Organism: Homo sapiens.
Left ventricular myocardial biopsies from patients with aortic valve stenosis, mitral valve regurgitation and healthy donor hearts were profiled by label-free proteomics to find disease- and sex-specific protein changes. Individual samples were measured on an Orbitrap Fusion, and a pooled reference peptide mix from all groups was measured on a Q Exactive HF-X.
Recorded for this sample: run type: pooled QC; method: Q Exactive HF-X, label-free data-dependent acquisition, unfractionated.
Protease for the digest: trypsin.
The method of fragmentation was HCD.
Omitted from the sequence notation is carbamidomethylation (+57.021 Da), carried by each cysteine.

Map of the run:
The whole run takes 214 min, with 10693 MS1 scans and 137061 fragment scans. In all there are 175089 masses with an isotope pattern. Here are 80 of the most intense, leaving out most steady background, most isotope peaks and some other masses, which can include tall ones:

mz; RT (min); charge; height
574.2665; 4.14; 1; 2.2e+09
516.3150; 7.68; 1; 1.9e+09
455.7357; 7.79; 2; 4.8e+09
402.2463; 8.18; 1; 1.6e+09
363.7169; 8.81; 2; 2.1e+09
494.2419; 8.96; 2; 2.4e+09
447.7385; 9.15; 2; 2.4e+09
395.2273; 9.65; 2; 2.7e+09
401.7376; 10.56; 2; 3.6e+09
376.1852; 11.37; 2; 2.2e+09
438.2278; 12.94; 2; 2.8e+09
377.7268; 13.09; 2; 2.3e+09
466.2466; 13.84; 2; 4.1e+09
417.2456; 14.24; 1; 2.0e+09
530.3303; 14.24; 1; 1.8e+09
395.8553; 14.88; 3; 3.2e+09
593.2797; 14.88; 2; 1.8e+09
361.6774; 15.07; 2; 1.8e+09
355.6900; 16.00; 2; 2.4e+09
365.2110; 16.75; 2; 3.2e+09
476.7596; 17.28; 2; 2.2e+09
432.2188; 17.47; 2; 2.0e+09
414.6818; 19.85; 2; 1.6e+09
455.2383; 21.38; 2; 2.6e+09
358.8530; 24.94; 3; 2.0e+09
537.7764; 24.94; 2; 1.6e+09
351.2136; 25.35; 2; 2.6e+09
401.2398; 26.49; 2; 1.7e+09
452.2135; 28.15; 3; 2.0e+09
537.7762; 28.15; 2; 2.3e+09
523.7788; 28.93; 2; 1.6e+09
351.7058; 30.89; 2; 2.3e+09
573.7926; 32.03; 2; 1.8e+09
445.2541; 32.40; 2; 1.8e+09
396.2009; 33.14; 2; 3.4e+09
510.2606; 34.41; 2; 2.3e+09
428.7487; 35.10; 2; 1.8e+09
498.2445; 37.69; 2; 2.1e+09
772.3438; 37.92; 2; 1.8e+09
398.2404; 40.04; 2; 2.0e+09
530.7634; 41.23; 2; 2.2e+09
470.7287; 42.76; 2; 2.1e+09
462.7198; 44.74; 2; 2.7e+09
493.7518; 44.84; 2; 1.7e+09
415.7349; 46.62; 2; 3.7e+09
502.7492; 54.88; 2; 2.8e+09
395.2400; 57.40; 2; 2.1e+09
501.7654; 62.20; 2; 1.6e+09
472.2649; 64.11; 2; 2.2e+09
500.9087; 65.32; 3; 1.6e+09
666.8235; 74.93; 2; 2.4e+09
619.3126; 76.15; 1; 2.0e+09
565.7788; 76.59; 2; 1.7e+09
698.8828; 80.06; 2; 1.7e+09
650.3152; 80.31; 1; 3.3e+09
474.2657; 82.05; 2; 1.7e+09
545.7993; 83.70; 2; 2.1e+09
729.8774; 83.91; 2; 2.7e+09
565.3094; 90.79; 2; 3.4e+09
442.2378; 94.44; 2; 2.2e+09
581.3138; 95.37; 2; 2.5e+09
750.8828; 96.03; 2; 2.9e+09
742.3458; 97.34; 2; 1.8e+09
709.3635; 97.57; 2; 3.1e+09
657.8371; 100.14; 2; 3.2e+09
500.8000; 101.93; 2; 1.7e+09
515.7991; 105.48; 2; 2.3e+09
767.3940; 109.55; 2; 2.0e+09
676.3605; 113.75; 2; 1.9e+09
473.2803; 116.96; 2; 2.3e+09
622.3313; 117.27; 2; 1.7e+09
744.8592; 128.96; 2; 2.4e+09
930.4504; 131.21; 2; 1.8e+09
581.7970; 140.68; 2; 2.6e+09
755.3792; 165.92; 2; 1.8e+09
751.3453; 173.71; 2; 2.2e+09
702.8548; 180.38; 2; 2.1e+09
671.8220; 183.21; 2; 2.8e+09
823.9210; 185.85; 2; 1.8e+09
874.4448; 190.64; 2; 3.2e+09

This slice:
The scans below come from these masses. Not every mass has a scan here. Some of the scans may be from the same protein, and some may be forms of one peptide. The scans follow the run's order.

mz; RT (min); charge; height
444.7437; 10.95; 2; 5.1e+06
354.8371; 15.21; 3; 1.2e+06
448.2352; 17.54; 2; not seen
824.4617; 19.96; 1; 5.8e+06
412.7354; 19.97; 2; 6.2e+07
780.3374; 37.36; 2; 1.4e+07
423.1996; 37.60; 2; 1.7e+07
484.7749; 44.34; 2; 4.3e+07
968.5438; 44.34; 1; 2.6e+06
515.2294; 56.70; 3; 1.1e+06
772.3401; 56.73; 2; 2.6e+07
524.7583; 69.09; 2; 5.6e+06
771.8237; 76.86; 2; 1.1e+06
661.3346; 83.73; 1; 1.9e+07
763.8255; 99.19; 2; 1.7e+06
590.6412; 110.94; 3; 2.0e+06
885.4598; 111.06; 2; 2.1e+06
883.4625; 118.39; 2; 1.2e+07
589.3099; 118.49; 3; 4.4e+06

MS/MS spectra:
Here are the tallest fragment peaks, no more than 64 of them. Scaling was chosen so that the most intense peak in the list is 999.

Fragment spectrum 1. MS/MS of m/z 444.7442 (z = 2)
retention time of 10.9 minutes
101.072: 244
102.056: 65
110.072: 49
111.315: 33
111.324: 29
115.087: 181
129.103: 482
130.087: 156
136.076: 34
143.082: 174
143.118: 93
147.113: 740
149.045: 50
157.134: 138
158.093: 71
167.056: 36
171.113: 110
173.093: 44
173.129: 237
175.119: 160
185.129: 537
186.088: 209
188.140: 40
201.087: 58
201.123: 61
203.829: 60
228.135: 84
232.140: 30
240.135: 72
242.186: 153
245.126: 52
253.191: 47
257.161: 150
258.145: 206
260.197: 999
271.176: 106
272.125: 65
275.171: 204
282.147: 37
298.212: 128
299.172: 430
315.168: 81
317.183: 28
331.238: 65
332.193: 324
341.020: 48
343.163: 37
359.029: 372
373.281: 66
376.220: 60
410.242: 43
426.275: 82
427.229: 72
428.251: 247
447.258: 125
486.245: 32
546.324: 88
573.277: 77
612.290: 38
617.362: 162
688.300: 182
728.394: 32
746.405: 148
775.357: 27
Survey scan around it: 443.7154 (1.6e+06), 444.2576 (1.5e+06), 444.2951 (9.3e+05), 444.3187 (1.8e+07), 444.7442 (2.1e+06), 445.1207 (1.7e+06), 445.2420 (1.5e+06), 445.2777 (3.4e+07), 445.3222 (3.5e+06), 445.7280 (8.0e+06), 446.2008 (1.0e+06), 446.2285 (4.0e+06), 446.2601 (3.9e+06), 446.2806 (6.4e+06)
Rank 1: AAEAVATGAK, probability 99%
Source protein: Titin (TTN, Q8WZ42)
Peak labels: 147.113 (y1); 129.103 (y1-H2O); 258.145 (y3-NH3); 275.171 (y3); 115.087 (a2); 143.082 (b2); 617.362 (y7); 130.087 (y1-NH3); 257.161 (y3-H2O); 746.405 (y8); 447.258 (y5); 546.324 (y6); 315.168 (a4); 102.056 (imm(E)); 272.125 (b3); 201.123 (y2-NH3); 376.220 (y4); 343.163 (b4); 728.394 (y8-H2O)

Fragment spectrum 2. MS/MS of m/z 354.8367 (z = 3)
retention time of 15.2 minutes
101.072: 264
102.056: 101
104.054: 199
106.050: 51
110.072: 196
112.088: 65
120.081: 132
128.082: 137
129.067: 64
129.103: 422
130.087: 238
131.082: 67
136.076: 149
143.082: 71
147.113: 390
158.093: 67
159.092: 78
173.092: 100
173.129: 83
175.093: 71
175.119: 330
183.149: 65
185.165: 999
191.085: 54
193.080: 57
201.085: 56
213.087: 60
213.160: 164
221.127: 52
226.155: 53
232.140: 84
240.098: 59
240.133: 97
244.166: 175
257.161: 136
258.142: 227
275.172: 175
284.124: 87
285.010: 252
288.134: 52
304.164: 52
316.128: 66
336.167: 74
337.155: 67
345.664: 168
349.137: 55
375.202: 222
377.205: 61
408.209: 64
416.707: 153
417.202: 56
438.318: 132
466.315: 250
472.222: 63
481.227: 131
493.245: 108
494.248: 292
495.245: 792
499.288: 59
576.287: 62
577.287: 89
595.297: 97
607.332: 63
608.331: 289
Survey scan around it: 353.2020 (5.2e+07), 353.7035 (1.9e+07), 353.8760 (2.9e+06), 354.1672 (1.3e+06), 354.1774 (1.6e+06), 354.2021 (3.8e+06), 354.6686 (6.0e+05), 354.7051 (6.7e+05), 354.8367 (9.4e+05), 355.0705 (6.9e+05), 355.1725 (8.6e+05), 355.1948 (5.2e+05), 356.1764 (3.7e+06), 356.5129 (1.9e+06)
Rank 1: TEERWEGR, probability 90%
Source protein: Titin (TTN, Q8WZ42)
Peak labels: 175.119 (y1); 416.707 (y6(2+)); 481.227 (y7(2+)); 102.056 (imm(E)); 232.140 (y2); 159.092 (imm(W)); 158.093 (y1-NH3); 112.088 (imm(R-NH3)); 472.222 (y7-H2O(2+)); 213.087 (b2-H2O)

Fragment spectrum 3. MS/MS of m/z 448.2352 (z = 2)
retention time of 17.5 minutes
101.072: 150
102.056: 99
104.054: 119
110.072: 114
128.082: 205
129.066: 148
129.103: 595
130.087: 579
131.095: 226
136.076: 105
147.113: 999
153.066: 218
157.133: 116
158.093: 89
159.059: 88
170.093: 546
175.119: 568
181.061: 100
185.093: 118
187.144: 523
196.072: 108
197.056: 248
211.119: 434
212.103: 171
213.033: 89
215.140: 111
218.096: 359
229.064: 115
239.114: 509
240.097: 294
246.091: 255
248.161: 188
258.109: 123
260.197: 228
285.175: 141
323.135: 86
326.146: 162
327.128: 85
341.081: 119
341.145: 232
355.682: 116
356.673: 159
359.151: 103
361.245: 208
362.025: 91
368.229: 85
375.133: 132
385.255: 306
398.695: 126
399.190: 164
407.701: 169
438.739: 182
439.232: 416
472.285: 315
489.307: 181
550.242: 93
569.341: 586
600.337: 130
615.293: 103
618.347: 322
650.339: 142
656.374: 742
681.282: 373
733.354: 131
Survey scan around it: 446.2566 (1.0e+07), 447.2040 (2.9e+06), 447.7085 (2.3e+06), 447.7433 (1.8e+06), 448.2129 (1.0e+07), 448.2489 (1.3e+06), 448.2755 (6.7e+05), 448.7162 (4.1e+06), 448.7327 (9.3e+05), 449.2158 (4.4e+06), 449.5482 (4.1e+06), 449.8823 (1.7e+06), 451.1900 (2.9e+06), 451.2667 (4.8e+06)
Rank 1: [Gln->pyro-Glu]-QQSPSPIR, probability 99%
Source protein: Titin (TTN, Q8WZ42)
Peak labels: 656.374 (y6); 569.341 (y5); 175.119 (y1); 439.232 (precursor-H2O(2+)); 472.285 (y4); 385.255 (y3); 240.097 (b2); 212.103 (a2); 101.072 (imm(Q)); 285.175 (y5(2+)); 158.093 (y1-NH3); 368.229 (y3-NH3); 327.128 (b3)

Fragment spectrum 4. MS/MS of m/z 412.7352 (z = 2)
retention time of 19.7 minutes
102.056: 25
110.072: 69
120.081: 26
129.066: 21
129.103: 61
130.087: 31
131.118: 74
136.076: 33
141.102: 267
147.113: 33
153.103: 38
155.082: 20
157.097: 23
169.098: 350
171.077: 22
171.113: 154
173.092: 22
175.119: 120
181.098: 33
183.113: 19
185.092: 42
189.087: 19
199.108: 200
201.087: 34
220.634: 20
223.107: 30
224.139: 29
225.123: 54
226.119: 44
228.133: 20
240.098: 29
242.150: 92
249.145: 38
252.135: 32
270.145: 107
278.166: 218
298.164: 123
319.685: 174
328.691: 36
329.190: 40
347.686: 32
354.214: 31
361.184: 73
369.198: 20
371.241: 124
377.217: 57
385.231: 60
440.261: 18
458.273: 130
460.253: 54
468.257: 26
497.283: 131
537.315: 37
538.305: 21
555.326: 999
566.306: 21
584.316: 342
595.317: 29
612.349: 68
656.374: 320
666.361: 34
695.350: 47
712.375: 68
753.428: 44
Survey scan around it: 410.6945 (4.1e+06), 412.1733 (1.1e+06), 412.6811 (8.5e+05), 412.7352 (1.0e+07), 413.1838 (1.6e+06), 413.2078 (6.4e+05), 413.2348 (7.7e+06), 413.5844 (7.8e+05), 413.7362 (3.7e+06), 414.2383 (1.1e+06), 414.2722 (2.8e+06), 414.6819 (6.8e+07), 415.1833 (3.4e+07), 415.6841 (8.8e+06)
Rank 1: APTPSPVR, probability 99%
Source protein: Titin (TTN, Q8WZ42)
Peak labels: 555.326 (y5); 169.098 (b2); 656.374 (y6); 141.102 (a2); 278.166 (y5(2+)); 199.108 (int. PT); 319.685 (y6-H2O(2+)); 171.113 (int. PT-CO); 458.273 (y4); 371.241 (y3); 175.119 (y1); 270.145 (b3); 242.150 (a3); 377.217 (y7(2+)); 753.428 (y7); 185.092 (int. PS); 537.315 (y5-H2O); 328.691 (y6(2+)); 181.098 (int. PT-H2O); 252.135 (b3-H2O); 354.214 (y3-NH3); 157.097 (int. PS-CO); 538.305 (y5-NH3); 220.634 (y4-H2O(2+)); 440.261 (y4-H2O)

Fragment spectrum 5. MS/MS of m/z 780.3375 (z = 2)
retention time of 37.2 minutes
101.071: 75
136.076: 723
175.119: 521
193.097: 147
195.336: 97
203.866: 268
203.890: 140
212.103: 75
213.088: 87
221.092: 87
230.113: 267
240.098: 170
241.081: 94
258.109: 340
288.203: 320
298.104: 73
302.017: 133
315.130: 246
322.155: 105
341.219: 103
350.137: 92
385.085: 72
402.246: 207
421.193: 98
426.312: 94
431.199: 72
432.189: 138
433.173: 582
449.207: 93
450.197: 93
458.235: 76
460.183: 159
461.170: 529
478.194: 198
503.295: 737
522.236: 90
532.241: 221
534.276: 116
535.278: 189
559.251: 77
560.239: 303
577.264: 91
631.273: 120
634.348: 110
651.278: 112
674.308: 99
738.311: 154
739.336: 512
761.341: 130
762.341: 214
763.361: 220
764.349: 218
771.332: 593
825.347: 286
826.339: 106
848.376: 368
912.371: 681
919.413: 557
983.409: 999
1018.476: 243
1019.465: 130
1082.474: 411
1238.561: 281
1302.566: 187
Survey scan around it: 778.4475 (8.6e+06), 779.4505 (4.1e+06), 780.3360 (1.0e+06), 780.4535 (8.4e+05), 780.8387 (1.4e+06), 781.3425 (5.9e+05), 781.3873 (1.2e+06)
Rank 1: QEGYVASSSEAEM[Oxidation]R, probability 99%
Source protein: Titin (TTN, Q8WZ42)
Peak labels: 983.409 (y9); 136.076 (imm(Y)); 912.371 (y8); 771.332 (precursor-H2O(2+)); 919.413 (y9-CH4SO); 461.170 (b4-NH3); 175.119 (y1); 1082.474 (y10); 848.376 (y8-CH4SO); 258.109 (b2); 560.239 (b5-NH3); 825.347 (y7); 1238.561 (y12-CH4SO); 230.113 (a2); 315.130 (b3); 1018.476 (y10-CH4SO); 478.194 (b4); 1302.566 (y12); 240.098 (b2-H2O); 460.183 (b4-H2O); 738.311 (y6); 193.097 (int. GY-CO); 761.341 (y7-CH4SO); 631.273 (b6-NH3); 651.278 (y5); 322.155 (y2); 674.308 (y6-CH4SO); 241.081 (b2-NH3); 450.197 (a4); 449.207 (int. EGYV); 350.137 (int. EGY); 577.264 (b5); 522.236 (y4); 221.092 (int. GY); 559.251 (b5-H2O); 458.235 (y4-CH4SO); 101.071 (a1); 298.104 (b3-NH3)

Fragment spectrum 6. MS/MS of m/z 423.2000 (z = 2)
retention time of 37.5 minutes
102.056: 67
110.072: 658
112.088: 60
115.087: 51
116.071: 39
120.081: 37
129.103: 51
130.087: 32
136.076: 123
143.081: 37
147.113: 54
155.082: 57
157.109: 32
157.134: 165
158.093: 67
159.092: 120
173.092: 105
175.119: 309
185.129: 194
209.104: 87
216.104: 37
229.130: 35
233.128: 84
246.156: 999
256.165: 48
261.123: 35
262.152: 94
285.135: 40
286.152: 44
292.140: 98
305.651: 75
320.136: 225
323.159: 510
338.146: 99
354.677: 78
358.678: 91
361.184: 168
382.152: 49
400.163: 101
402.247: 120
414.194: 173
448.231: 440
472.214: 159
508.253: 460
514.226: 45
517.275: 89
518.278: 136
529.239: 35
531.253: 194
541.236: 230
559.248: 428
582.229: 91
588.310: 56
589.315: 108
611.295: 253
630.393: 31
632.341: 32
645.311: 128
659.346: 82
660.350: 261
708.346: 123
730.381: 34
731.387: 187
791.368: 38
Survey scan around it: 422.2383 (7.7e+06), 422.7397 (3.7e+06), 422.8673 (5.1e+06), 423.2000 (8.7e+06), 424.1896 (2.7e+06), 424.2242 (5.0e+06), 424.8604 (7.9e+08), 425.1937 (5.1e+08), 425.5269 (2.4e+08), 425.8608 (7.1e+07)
Rank 1: EAHFDAR, probability 99%
Source protein: Titin (TTN, Q8WZ42)
Peak labels: 246.156 (y2); 110.072 (imm(H)); 323.159 (y5(2+)); 508.253 (y4); 175.119 (y1); 320.136 (b3-H2O); 414.194 (precursor-H2O(2+)); 361.184 (y3); 645.311 (y5); 173.092 (a2); 400.163 (int. HFD); 338.146 (b3); 582.229 (b5-H2O); 358.678 (y6(2+)); 209.104 (int. AH); 158.093 (y1-NH3); 102.056 (a1); 112.088 (imm(R-NH3)); 285.135 (int. HF); 120.081 (imm(F)); 229.130 (y2-NH3); 157.109 (y1-H2O)

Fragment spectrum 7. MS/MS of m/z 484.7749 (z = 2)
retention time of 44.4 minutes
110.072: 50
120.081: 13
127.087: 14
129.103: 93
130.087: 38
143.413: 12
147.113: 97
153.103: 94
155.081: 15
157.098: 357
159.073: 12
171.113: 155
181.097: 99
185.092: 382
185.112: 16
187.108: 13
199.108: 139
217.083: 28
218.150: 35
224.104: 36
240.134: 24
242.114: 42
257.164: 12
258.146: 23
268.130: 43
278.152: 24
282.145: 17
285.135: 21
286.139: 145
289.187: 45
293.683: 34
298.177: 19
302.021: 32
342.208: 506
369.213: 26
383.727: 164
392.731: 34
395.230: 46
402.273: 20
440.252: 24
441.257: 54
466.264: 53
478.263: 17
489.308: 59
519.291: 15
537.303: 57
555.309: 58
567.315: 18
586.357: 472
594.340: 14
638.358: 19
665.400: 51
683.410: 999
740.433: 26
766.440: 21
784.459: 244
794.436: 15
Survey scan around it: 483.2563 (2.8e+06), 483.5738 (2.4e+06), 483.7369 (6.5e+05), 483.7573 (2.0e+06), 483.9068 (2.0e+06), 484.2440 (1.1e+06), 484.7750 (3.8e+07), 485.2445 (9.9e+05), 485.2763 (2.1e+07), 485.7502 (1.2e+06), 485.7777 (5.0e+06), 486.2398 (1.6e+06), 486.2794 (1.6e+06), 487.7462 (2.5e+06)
Rank 1: SPTPPSIAAK, probability 99%
Source protein: Titin (TTN, Q8WZ42)
Peak labels: 683.410 (y7); 342.208 (y7(2+)); 586.357 (y6); 185.092 (b2); 157.098 (a2); 784.459 (y8); 383.727 (y8-H2O(2+)); 171.113 (int. PT-CO); 286.139 (b3); 199.108 (int. PT); 181.097 (int. PT-H2O); 147.113 (y1); 129.103 (y1-H2O); 489.308 (y5); 537.303 (int. PPSIAA); 441.257 (y9(2+)); 466.264 (int. PPSIA); 665.400 (y7-H2O); 395.230 (int. PPSI); 289.187 (y3); 268.130 (b3-H2O); 130.087 (y1-NH3); 218.150 (y2); 392.731 (y8(2+)); 293.683 (y6(2+)); 369.213 (int. PSIA); 440.252 (int. PSIAA); 258.146 (a3); 766.440 (y8-H2O); 402.273 (y4); 298.177 (int. PSI); 282.145 (int. PPS)

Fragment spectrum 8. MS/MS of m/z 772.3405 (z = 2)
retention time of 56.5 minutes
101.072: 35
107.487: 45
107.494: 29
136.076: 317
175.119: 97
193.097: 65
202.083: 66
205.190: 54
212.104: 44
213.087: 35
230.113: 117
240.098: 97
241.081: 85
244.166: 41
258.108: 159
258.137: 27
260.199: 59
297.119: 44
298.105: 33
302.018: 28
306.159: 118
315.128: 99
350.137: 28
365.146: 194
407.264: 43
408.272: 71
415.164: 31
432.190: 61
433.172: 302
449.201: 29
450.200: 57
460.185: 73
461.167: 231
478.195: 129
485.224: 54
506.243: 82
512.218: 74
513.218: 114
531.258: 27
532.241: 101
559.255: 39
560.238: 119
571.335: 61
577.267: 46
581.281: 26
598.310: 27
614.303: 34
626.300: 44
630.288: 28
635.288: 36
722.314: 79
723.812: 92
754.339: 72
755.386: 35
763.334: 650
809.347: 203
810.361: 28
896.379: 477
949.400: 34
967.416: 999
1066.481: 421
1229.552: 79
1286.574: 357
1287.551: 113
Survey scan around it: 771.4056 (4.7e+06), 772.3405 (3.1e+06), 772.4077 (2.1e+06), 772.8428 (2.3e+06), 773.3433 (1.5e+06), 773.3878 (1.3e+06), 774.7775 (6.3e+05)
Compared with scan 5, the neutral mass is about 15.99 Da lighter. Shared peaks include scan 5's b2, b3, b4, b5 and y1. Shifted by that mass: that scan's y2 to 306.159, y4 to 506.243, y5 to 635.288, y6 to 722.314, y7 to 809.347.
Rank 1: QEGYVASSSEAEMR, probability 99%
Source protein: Titin (TTN, Q8WZ42)
Peak labels: 967.416 (y9); 763.334 (precursor-H2O(2+)); 896.379 (y8); 1066.481 (y10); 1286.574 (y12); 136.076 (imm(Y)); 461.167 (b4-NH3); 809.347 (y7); 258.108 (b2); 478.195 (b4); 560.238 (b5-NH3); 306.159 (y2); 230.113 (a2); 315.128 (b3); 175.119 (y1); 240.098 (b2-H2O); 241.081 (b2-NH3); 506.243 (y4); 722.314 (y6); 1229.552 (y11); 460.185 (b4-H2O); 450.200 (a4); 577.267 (b5); 297.119 (b3-H2O); 559.255 (b5-H2O); 635.288 (y5); 101.072 (a1); 949.400 (y9-H2O); 298.105 (b3-NH3); 449.201 (int. EGYV); 630.288 (b6-H2O); 350.137 (int. EGY)

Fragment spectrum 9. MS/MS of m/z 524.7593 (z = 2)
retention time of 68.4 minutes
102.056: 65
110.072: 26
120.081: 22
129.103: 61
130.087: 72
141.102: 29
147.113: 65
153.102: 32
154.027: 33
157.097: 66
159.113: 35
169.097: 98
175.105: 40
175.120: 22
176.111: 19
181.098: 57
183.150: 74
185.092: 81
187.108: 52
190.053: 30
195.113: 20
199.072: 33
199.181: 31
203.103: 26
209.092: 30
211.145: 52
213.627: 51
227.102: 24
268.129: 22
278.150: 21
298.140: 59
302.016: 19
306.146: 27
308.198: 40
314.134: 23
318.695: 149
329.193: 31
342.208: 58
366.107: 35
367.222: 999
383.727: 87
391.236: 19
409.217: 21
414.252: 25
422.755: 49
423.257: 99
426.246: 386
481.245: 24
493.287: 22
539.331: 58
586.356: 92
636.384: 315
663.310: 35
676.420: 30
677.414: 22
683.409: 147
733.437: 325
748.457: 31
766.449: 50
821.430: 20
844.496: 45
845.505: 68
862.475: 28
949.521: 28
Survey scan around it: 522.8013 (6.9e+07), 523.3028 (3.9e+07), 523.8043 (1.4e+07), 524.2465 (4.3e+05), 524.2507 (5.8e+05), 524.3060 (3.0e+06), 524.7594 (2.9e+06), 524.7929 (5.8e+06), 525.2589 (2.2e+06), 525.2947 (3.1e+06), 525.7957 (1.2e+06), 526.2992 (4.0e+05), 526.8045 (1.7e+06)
Relative to scan 7, the neutral mass is about 79.97 Da heavier. Recurring here: that scan's b2, y1, y6, y7 and y7(2+). Shifted by that mass, divided by the ion's charge: scan 7's b3 to 366.107, y9(2+) to 481.245.
Rank 1: SPT[Phospho]PPSIAAK, probability 99%
Source protein: Titin (TTN, Q8WZ42)
Peak labels: 683.409 (y7); 586.356 (y6); 383.727 (y8-H3PO4(2+)); 185.092 (b2); 130.087 (y1-NH3); 157.097 (a2); 147.113 (y1); 129.103 (y1-H2O); 342.208 (y7(2+)); 766.449 (y8-H3PO4); 366.107 (b3); 481.245 (y9(2+)); 268.129 (b3-H3PO4)

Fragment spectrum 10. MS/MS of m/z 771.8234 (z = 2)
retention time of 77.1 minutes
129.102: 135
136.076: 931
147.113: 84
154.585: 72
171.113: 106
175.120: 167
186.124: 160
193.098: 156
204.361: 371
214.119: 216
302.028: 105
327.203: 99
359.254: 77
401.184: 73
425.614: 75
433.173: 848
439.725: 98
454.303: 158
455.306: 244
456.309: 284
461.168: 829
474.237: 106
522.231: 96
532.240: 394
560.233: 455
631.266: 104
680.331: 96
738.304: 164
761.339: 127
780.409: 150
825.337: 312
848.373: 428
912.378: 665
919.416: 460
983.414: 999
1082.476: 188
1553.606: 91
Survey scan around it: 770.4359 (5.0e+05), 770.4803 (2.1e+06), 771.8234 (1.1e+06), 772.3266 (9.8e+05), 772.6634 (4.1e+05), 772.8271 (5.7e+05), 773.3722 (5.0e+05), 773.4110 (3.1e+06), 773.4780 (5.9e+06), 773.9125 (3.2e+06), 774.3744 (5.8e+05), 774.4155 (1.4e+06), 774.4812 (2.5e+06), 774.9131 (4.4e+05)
Relative to scan 5, this peptide measures about 17.03 Da lighter. Recurring here: scan 5's y1, y4, y6, y7, y8, y9 and y10. Shifted by that mass: that scan's b4 to 461.168, b5 to 560.233.
Rank 1: [Gln->pyro-Glu]-QEGYVASSSEAEM[Oxidation]R, probability 99%
Source protein: Titin (TTN, Q8WZ42)
Peak labels: 983.414 (y9); 136.076 (imm(Y)); 433.173 (a4); 461.168 (b4); 912.378 (y8); 560.233 (b5); 848.373 (y8-CH4SO); 532.240 (a5); 825.337 (y7); 1082.476 (y10); 175.120 (y1); 738.304 (y6); 761.339 (y7-CH4SO); 171.113 (int. VA); 631.266 (b6); 522.231 (y4)

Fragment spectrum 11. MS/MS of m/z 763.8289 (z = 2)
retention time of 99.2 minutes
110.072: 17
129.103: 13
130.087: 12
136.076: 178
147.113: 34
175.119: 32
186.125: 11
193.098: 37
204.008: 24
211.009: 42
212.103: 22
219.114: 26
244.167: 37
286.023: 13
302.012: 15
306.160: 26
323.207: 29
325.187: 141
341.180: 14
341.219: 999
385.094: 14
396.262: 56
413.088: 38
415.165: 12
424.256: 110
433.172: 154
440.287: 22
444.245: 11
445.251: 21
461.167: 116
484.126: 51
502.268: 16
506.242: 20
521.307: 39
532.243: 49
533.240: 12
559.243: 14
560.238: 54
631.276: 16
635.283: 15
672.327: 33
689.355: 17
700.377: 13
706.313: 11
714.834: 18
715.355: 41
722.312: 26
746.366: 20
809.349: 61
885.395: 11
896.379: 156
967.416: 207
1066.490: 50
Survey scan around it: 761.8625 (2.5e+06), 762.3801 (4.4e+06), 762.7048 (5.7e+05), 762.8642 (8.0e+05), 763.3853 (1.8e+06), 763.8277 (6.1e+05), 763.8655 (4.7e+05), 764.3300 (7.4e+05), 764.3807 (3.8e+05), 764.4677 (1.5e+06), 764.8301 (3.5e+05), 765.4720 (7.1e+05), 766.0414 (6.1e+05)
Against scan 10, this peptide measures about 15.99 Da lighter. Shared peaks include that scan's b4, b5, b6 and y1. Moved by the same mass: scan 10's y4 to 506.242, y6 to 722.312, y7 to 809.349, y8 to 896.379, y9 to 967.416.
Rank 1: [Gln->pyro-Glu]-QEGYVASSSEAEMR, probability 99%
Source protein: Titin (TTN, Q8WZ42)
Peak labels: 967.416 (y9); 136.076 (imm(Y)); 896.379 (y8); 433.172 (a4); 461.167 (b4); 809.349 (y7); 560.238 (b5); 1066.490 (y10); 532.243 (a5); 175.119 (y1); 306.160 (y2); 722.312 (y6); 506.242 (y4); 631.276 (b6); 635.283 (y5)

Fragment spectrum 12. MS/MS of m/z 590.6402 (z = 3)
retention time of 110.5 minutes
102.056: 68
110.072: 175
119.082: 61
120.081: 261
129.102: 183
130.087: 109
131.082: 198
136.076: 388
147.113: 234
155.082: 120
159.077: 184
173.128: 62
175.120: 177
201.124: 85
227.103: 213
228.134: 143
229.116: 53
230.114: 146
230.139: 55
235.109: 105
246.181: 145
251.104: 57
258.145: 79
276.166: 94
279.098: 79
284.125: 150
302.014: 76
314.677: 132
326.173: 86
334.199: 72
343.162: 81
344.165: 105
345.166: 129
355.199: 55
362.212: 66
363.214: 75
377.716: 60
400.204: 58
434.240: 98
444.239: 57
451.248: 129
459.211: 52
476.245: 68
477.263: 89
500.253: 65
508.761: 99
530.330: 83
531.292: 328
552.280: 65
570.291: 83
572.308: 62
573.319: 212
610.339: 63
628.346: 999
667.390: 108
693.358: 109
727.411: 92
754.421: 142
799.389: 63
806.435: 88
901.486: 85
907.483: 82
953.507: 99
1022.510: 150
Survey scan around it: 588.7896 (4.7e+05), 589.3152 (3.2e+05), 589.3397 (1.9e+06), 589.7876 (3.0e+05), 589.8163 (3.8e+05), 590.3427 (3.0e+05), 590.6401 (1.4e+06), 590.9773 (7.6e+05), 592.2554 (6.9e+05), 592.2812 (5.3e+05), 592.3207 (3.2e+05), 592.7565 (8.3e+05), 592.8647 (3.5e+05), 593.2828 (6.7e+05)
Rank 1: TQASTVATGPEVPPPW[Trp->Kynurenin]K, probability 40%
Source protein: Titin (TTN, Q8WZ42), if the peptide is right
Peak labels: 628.346 (y5); 531.292 (y4); 147.113 (y1); 129.102 (y1-H2O); 284.125 (b3-NH3); 230.114 (b2); 314.677 (y5(2+)); 130.087 (y1-NH3); 953.507 (y8); 434.240 (y3); 727.411 (y6); 477.263 (y8(2+)); 326.173 (int. PEV); 570.291 (b6-H2O); 102.056 (imm(E)); 799.389 (b9-H2O)

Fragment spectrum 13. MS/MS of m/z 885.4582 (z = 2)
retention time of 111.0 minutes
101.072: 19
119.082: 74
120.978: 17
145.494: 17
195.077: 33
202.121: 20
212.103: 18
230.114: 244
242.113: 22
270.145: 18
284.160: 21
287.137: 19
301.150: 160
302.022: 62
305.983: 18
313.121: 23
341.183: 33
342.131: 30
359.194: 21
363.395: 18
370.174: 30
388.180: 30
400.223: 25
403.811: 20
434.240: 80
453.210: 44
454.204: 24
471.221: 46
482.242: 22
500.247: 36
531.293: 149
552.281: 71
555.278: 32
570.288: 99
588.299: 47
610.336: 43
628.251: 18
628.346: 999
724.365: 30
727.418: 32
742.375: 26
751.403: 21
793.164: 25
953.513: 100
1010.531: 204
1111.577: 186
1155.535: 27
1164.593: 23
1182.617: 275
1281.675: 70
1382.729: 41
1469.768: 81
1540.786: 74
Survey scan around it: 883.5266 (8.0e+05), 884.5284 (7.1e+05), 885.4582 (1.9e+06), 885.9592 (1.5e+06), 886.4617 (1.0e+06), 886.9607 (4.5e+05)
Rank 1: TQASTVATGPEVPPPW[Trp->Kynurenin]K, probability 90%
Source protein: Titin (TTN, Q8WZ42)
Peak labels: 628.346 (y5); 1182.617 (y11); 230.114 (b2); 1010.531 (y9); 1111.577 (y10); 301.150 (b3); 531.293 (y4); 953.513 (y8); 570.288 (b6-H2O); 1469.768 (y14); 434.240 (y3); 1540.786 (y15); 1281.675 (y12); 588.299 (b6); 471.221 (b5-H2O); 1382.729 (y13); 727.418 (y6); 388.180 (b4); 370.174 (b4-H2O); 742.375 (b8-H2O); 1164.593 (y11-H2O); 482.242 (int. PPPW[Trp->Kynurenin]); 359.194 (int. ASTV); 202.121 (a2); 287.137 (int. QAS); 101.072 (imm(Q)); 212.103 (b2-H2O)

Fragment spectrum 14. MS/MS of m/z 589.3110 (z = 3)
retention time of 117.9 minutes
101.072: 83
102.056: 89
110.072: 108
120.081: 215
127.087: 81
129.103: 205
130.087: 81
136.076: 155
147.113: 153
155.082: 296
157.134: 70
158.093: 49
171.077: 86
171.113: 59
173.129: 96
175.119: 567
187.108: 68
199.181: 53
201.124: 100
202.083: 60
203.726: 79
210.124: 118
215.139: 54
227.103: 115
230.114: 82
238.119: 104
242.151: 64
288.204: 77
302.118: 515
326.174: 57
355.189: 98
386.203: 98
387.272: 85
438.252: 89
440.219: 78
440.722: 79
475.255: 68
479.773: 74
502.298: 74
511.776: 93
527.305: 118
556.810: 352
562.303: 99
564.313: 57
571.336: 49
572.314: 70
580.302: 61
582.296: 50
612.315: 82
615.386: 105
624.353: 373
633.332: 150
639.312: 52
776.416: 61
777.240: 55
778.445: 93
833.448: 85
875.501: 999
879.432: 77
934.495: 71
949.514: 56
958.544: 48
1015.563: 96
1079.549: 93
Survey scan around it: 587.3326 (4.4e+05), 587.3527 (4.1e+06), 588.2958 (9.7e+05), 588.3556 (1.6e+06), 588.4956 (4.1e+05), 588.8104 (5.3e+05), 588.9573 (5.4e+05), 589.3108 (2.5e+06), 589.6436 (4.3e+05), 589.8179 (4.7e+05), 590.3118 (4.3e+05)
Compared with scan 13, the neutral mass is about 3.99 Da lighter. The peaks in common include scan 13's b2. Moved by the same mass: scan 13's y4 to 527.305, y5 to 624.353, y8 to 949.514.
Rank 1: TQASTVATGPEVPPPWK, probability 90%
Source protein: Titin (TTN, Q8WZ42)
Peak labels: 624.353 (y5); 129.103 (y1-H2O); 147.113 (y1); 527.305 (y4); 102.056 (imm(E)); 101.072 (imm(Q)); 230.114 (b2); 130.087 (y1-NH3); 475.255 (y8(2+)); 949.514 (y8)

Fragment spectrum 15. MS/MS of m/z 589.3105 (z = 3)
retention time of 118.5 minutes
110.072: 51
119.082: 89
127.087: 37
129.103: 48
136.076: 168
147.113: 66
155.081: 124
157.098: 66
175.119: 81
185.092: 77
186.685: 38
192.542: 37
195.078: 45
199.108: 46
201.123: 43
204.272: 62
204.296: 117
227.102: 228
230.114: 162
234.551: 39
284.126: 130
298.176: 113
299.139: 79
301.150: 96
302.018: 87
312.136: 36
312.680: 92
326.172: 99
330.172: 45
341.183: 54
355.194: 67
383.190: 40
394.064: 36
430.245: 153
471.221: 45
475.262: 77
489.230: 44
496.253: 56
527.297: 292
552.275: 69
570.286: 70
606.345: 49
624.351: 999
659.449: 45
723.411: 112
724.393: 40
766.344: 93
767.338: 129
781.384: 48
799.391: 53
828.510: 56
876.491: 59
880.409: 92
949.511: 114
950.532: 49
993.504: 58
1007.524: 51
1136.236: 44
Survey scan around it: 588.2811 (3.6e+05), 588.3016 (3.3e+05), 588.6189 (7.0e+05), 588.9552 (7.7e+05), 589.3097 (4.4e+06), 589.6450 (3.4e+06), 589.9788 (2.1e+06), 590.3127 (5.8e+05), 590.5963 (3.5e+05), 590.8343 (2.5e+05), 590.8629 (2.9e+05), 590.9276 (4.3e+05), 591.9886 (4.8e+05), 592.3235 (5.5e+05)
Same precursor as scan 14. Recurring here: that scan's b2, y1, y4, y5, y8 and y8(2+).
Rank 1: TQASTVATGPEVPPPWK, probability 99%
Source protein: Titin (TTN, Q8WZ42)
Peak labels: 624.351 (y5); 527.297 (y4); 227.102 (int. PE); 230.114 (b2); 430.245 (y3); 284.126 (b3-NH3); 155.081 (int. GP); 949.511 (y8); 723.411 (y6); 326.172 (int. PEV); 301.150 (b3); 312.680 (y5(2+)); 475.262 (y8(2+)); 570.286 (b6-H2O); 147.113 (y1); 799.391 (b9-H2O); 129.103 (y1-H2O); 199.108 (int. PE-CO); 471.221 (b5-H2O); 489.230 (b5); 201.123 (int. TV); 383.190 (int. GPEV); 127.087 (int. GP-CO)

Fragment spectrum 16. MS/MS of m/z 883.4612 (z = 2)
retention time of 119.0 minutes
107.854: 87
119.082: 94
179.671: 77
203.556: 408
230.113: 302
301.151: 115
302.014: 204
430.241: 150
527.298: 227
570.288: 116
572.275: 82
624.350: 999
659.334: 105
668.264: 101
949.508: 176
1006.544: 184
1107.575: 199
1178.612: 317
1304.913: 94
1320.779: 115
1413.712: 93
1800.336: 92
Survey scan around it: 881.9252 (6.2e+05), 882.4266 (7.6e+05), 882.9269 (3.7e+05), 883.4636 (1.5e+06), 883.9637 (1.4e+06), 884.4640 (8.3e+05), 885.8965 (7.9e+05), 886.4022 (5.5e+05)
The same neutral mass as scan 15, in a different charge state. Recurring here: that scan's b2, b3, y3, y4, y5 and y8.
Rank 1: TQASTVATGPEVPPPWK, probability 99%
Source protein: Titin (TTN, Q8WZ42)
Peak labels: 624.350 (y5); 1178.612 (y11); 230.113 (b2); 527.298 (y4); 1107.575 (y10); 1006.544 (y9); 949.508 (y8); 430.241 (y3); 570.288 (b6-H2O); 301.151 (b3); 659.334 (b7)

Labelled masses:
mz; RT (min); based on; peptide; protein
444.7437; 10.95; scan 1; AAEAVATGAK; TTN
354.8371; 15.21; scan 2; TEERWEGR; TTN
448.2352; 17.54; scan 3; [Gln->pyro-Glu]-QQSPSPIR; TTN
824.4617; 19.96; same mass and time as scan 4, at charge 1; APTPSPVR; TTN
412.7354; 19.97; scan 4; APTPSPVR; TTN
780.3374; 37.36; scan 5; QEGYVASSSEAEM[Oxidation]R; TTN
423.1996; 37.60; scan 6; EAHFDAR; TTN
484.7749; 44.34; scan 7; SPTPPSIAAK; TTN
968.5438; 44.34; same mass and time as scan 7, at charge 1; SPTPPSIAAK; TTN
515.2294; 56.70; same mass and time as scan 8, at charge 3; QEGYVASSSEAEMR; TTN
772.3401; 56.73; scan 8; QEGYVASSSEAEMR; TTN
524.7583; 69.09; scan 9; SPT[Phospho]PPSIAAK; TTN
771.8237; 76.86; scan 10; [Gln->pyro-Glu]-QEGYVASSSEAEM[Oxidation]R; TTN
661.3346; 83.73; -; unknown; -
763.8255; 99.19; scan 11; [Gln->pyro-Glu]-QEGYVASSSEAEMR; TTN
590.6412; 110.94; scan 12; TQASTVATGPEVPPPW[Trp->Kynurenin]K (only a guess); TTN, if the peptide is right
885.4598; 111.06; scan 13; TQASTVATGPEVPPPW[Trp->Kynurenin]K; TTN
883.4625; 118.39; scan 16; TQASTVATGPEVPPPWK; TTN
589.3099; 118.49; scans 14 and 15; TQASTVATGPEVPPPWK; TTN

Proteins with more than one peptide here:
- Scans 1, 2, 3, 4, 5, 6, 7, 8, 9, 10, 11, 13, 14, 15 and 16: 8 peptides of Titin (TTN, Q8WZ42). These scans cover residues 226-232, 265-274, 280-287, 298-305, 330-360, 372-379 and 405-414 of its 34350 residues. Scan 12 may belong here too.